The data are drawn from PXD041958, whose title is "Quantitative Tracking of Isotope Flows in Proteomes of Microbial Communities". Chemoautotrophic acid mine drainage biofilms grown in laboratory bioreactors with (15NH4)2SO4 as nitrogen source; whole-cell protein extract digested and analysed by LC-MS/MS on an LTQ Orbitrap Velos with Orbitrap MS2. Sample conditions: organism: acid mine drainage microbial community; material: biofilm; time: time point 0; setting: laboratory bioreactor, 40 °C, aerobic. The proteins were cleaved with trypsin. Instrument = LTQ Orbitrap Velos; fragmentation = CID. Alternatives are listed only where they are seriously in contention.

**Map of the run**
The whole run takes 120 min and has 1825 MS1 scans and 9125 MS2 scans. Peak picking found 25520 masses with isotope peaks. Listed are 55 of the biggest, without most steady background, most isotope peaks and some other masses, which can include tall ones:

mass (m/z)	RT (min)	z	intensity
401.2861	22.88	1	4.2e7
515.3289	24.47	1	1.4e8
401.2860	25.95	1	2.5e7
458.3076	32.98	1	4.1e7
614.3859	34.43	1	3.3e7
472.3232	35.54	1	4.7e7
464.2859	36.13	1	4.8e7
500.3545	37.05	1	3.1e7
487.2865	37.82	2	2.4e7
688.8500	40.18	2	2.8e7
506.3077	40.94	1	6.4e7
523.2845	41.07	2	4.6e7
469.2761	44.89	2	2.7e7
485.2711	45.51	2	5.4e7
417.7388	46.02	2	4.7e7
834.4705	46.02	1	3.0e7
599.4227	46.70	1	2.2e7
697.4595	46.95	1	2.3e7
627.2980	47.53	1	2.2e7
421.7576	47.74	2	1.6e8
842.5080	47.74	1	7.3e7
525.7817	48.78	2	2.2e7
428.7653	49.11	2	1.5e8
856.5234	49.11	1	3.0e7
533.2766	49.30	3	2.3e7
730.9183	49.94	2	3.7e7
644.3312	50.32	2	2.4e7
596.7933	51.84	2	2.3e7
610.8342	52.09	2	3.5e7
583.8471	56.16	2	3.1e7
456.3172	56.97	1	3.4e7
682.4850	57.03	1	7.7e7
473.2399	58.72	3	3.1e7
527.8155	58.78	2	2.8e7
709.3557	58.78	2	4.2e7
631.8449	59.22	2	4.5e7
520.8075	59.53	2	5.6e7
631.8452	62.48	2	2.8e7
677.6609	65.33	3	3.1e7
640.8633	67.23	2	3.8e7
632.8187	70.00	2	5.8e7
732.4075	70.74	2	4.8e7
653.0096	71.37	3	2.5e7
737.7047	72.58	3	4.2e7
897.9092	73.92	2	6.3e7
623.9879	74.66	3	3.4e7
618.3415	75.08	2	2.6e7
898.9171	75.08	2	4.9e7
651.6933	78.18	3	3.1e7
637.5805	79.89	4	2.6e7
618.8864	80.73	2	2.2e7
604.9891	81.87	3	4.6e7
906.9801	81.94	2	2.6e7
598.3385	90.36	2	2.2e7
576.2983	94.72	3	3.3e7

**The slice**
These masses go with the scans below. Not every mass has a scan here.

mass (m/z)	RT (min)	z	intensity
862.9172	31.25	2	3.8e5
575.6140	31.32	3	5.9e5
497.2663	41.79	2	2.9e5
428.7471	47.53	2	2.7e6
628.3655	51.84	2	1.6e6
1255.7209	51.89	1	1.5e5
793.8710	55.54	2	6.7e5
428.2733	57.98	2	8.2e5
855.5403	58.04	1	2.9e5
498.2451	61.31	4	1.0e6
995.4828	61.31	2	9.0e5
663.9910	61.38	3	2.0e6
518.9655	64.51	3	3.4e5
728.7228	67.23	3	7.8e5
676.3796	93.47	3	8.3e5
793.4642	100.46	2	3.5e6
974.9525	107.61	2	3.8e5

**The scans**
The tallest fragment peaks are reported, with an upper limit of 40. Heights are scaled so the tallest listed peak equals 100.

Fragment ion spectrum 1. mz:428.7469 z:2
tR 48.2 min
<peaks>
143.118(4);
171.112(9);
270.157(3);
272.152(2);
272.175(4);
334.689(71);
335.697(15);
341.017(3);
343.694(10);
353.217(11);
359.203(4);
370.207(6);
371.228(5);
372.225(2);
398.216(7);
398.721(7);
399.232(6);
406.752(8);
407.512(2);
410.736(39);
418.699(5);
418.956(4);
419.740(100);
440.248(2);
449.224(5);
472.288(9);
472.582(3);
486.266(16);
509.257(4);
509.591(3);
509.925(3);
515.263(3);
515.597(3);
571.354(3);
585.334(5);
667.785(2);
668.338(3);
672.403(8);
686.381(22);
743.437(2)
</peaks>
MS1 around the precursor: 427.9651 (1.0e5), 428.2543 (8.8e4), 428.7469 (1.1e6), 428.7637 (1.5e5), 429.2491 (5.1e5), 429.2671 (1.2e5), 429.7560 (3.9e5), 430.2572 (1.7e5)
Rank 1: unidentified

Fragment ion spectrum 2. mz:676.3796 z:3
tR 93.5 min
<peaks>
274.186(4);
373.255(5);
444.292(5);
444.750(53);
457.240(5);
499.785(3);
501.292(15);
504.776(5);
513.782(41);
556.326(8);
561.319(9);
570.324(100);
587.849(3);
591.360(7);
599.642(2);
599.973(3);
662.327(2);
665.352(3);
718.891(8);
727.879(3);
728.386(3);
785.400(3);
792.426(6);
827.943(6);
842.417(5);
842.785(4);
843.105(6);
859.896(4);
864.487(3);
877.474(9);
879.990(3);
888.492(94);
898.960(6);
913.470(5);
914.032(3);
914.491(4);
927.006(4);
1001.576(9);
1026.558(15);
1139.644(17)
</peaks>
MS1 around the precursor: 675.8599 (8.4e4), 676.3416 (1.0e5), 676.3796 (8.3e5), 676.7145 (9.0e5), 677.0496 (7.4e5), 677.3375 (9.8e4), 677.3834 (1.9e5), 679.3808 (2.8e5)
Rank 1: IARGESLDAILPEAFAVVR (confidence 0.90)
Labelled peaks: 274.186 is y2, 373.255 is y3, 444.292 is y4, 591.360 is y5, 888.492 is y8, 444.750 is y8^2, 1001.576 is y9, 501.292 is y9^2, 913.470 is b9, 457.240 is b9^2, 1026.558 is b10, 513.782 is b10^2, 1139.644 is b11, 570.324 is b11^2, 718.891 is b14^2, 792.426 is b15^2, 827.943 is b16^2, 877.474 is b17^2, 927.006 is b18^2, 504.776 is b10-H2O^2, 561.319 is b11-H2O^2

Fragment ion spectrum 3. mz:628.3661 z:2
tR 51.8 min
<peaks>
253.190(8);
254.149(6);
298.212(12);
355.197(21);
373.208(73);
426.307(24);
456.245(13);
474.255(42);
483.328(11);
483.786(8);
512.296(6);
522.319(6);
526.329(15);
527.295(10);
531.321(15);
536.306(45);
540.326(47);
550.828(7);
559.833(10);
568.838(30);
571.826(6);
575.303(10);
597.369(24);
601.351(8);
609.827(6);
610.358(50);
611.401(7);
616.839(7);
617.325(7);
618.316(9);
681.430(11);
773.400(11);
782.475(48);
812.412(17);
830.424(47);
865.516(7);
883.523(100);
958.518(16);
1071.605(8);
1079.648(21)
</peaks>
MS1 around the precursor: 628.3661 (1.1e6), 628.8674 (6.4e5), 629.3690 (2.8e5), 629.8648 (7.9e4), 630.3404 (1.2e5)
Rank 1: IAIKGPTTTPVGT (confidence 0.99)
Labelled peaks: 373.208 is y4, 474.255 is y5, 575.303 is y6, 773.400 is y8, 830.424 is y9, 958.518 is y10, 1071.605 is y11, 536.306 is y11^2, 571.826 is y12^2, 298.212 is b3, 426.307 is b4, 483.328 is b5, 681.430 is b7, 782.475 is b8, 883.523 is b9, 1079.648 is b11, 540.326 is b11^2, 568.838 is b12^2, 355.197 is y4-H2O, 456.245 is y5-H2O, 812.412 is y9-H2O, 527.295 is y11-H2O^2, 865.516 is b9-H2O, 531.321 is b11-H2O^2, 559.833 is b12-H2O^2, 254.149 is int(PVG)

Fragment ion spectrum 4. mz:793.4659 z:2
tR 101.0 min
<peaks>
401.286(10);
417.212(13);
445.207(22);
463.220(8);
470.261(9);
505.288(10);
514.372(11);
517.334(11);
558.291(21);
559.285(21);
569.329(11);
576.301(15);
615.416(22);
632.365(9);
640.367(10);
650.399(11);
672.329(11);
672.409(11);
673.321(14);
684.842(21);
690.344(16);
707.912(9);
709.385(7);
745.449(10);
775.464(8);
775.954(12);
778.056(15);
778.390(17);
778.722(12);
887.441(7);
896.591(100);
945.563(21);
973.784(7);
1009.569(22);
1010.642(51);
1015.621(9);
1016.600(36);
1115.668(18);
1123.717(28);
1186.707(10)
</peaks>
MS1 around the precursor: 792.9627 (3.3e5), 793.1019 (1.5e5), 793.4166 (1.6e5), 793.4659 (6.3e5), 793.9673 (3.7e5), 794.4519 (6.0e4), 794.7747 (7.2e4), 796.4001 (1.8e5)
Rank 1: ELGYLNPALTIILR (confidence 0.99)
Labelled peaks: 401.286 is y3, 514.372 is y4, 615.416 is y5, 896.591 is y8, 1010.642 is y9, 1123.717 is y10, 672.409 is y12^2, 463.220 is b4, 576.301 is b5, 690.344 is b6, 445.207 is b4-H2O, 558.291 is b5-H2O, 672.329 is b6-H2O, 673.321 is b6-NH3

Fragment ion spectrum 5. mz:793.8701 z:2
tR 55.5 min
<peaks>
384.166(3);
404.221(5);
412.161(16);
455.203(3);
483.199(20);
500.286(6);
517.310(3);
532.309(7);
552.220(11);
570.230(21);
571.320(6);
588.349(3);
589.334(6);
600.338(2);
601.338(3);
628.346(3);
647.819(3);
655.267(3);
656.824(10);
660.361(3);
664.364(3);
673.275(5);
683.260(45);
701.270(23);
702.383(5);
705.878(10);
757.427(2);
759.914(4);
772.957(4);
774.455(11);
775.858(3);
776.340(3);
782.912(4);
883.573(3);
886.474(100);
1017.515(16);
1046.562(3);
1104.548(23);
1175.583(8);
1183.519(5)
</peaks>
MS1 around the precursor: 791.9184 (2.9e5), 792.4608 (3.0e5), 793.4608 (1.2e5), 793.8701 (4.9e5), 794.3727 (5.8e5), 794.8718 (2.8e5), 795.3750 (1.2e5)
Rank 1: (pyro)-QYHASMPSNAISAAR (confidence 0.99)
Labelled peaks: 404.221 is y4, 517.310 is y5, 588.349 is y6, 702.383 is y7, 886.474 is y9, 1017.515 is y10, 1104.548 is y11, 1175.583 is y12, 656.824 is y13^2, 412.161 is b3, 483.199 is b4, 570.230 is b5, 701.270 is b6, 1183.519 is b11, 500.286 is y5-NH3, 571.320 is y6-NH3, 647.819 is y13-H2O^2, 552.220 is b5-H2O, 683.260 is b6-H2O, 384.166 is a3, 455.203 is a4, 673.275 is a6

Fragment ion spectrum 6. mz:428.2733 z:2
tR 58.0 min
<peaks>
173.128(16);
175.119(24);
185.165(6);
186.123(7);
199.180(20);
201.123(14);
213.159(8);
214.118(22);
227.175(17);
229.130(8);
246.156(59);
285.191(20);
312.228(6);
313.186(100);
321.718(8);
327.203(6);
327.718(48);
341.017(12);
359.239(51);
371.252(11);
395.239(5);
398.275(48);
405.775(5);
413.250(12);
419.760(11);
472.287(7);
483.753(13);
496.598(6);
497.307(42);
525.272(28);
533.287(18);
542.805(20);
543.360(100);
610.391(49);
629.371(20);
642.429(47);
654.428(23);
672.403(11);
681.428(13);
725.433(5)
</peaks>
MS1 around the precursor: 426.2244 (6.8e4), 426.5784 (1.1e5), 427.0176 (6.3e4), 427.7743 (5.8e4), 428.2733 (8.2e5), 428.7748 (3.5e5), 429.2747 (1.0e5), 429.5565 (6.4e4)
Rank 1: GGVVIALAR (confidence 0.90)
Labelled peaks: 175.119 is y1, 246.156 is y2, 359.239 is y3, 543.360 is y5, 642.429 is y6, 321.718 is y6^2, 371.252 is y7^2, 214.118 is b3, 313.186 is b4, 497.307 is b6, 610.391 is b7, 681.428 is b8, 229.130 is y2-NH3, 413.250 is y4-NH3, 186.123 is a3, 285.191 is a4, 419.760 is prec-NH3^2, 185.165 is int(VI-CO), 213.159 is int(VI), 312.228 is int(VVI)

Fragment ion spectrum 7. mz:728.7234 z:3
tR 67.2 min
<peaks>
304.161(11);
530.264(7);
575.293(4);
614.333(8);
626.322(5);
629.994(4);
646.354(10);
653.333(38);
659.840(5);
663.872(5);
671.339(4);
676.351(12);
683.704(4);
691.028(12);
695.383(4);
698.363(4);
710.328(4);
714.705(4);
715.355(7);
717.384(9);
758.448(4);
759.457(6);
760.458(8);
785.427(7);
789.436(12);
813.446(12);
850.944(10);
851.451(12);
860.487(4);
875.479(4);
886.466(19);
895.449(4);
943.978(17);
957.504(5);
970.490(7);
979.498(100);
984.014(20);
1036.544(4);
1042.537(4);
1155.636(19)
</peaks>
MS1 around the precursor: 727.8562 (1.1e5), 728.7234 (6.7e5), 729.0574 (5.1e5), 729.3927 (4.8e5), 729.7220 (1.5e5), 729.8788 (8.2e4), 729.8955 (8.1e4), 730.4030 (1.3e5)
Rank 1: none found

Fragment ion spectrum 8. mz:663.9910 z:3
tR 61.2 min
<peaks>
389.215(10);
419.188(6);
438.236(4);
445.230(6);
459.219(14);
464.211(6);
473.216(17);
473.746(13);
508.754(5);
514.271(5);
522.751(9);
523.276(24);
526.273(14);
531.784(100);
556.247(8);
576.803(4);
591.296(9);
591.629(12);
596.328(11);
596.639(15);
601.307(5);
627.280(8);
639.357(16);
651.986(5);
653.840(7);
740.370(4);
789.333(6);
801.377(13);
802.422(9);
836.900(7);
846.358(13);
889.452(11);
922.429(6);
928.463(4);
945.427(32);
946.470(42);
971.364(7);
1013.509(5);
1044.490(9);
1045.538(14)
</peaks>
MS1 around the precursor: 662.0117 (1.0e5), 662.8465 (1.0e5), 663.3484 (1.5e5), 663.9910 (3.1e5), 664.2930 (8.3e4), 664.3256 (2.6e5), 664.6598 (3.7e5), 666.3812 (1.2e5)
Rank 1: SDRETAEGVVGSYIHAGNK (confidence 0.99)
Labelled peaks: 389.215 is y4, 526.273 is y5, 639.357 is y6, 802.422 is y7, 889.452 is y8, 445.230 is y8^2, 946.470 is y9, 473.746 is y9^2, 1045.538 is y10, 523.276 is y10^2, 596.639 is y17^3, 789.333 is b7, 846.358 is b8, 945.427 is b9, 473.216 is b9^2, 1044.490 is b10, 522.751 is b10^2, 801.377 is b15^2, 836.900 is b16^2, 922.429 is b18^2, 928.463 is y9-H2O, 514.271 is y10-H2O^2, 464.211 is b9-H2O^2

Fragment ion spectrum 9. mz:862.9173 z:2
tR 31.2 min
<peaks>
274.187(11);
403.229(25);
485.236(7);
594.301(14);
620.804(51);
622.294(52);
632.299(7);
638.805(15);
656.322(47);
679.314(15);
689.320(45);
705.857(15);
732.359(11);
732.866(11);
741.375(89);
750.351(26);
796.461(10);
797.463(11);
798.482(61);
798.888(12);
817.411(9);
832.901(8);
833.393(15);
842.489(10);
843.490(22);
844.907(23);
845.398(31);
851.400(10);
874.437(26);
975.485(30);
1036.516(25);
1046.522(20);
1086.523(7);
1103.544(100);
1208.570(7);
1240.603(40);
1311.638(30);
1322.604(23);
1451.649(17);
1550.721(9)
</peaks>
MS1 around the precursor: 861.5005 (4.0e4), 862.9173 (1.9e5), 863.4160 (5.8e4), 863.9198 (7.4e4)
Rank 1: GADAVAHGATGKGNDQ(deam)VR (confidence 0.99)
Labelled peaks: 274.187 is y2, 403.229 is y3, 632.299 is y5, 689.320 is y6, 817.411 is y7, 874.437 is y8, 975.485 is y9, 1046.522 is y10, 1103.544 is y11, 1240.603 is y12, 620.804 is y12^2, 1311.638 is y13, 656.322 is y13^2, 705.857 is y14^2, 741.375 is y15^2, 798.888 is y16^2, 485.236 is b6, 622.294 is b7, 679.314 is b8, 750.351 is b9, 851.400 is b10, 1036.516 is b12, 1322.604 is b15, 1451.649 is b16, 1550.721 is b17, 1086.523 is y11-NH3, 732.866 is y15-NH3^2, 833.393 is b10-H2O, 594.301 is a7

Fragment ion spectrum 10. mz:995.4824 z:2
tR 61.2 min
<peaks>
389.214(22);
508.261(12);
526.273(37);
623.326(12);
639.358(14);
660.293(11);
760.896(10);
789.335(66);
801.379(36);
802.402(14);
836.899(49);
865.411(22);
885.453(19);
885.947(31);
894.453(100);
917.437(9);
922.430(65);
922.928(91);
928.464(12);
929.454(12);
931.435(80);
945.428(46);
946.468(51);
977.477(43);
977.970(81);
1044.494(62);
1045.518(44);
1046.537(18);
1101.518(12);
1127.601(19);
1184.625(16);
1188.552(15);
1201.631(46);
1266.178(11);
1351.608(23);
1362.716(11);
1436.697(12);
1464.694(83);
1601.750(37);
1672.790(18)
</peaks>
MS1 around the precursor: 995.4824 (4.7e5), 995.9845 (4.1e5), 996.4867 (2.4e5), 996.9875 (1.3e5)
The same neutral mass as scan 8, in a different charge state and at about the same time. The peaks in common include that scan's b10, b15^2, b16^2, b18^2, y4, y5, y6 and y9.
Rank 1: SDRETAEGVVGSYIHAGNK (confidence 0.99)
Labelled peaks: 389.214 is y4, 526.273 is y5, 639.358 is y6, 946.468 is y9, 1201.631 is y12, 894.453 is y17^2, 660.293 is b6, 789.335 is b7, 945.428 is b9, 1044.494 is b10, 1101.518 is b11, 1188.552 is b12, 1351.608 is b13, 1464.694 is b14, 1601.750 is b15, 801.379 is b15^2, 1672.790 is b16, 836.899 is b16^2, 865.411 is b17^2, 922.430 is b18^2, 928.464 is y9-H2O, 929.454 is y9-NH3, 885.453 is y17-H2O^2, 885.947 is y17-NH3^2, 917.437 is a9, 1436.697 is a14, 922.928 is b18^2 13C

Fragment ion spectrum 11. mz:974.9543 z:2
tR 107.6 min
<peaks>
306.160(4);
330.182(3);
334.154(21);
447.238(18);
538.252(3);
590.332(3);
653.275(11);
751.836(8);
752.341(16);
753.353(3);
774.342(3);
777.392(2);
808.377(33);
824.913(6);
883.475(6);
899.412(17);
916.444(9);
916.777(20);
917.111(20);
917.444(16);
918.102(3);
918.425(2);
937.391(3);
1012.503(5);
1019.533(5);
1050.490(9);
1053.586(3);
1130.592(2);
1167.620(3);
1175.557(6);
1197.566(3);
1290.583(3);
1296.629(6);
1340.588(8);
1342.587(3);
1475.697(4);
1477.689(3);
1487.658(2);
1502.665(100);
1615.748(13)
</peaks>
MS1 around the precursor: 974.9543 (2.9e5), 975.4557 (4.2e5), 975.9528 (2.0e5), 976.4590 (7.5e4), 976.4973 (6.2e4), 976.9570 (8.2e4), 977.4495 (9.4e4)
Rank 1: FWLPDDYIFVDDFEK (confidence 0.99)
Labelled peaks: 538.252 is y4, 653.275 is y5, 752.341 is y6, 899.412 is y7, 1012.503 is y8, 1175.557 is y9, 1290.583 is y10, 1502.665 is y12, 751.836 is y12^2, 1615.748 is y13, 808.377 is y13^2, 334.154 is b2, 447.238 is b3, 774.342 is b6, 1050.490 is b8, 1197.566 is b9, 1296.629 is b10, 306.160 is a2

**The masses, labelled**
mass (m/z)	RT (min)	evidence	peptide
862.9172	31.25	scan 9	GADAVAHGATGKGNDQ(deam)VR
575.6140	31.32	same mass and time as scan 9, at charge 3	GADAVAHGATGKGNDQ(deam)VR
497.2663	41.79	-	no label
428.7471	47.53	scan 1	no label
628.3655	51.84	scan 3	IAIKGPTTTPVGT
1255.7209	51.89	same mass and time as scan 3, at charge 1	IAIKGPTTTPVGT
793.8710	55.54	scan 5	(pyro)-QYHASMPSNAISAAR
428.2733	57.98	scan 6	GGVVIALAR
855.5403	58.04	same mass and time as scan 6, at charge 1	GGVVIALAR
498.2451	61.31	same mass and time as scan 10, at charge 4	SDRETAEGVVGSYIHAGNK
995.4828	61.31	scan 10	SDRETAEGVVGSYIHAGNK
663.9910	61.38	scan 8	SDRETAEGVVGSYIHAGNK
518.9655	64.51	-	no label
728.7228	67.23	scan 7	no label
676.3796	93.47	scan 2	IARGESLDAILPEAFAVVR
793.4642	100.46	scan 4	ELGYLNPALTIILR
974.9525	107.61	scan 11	FWLPDDYIFVDDFEK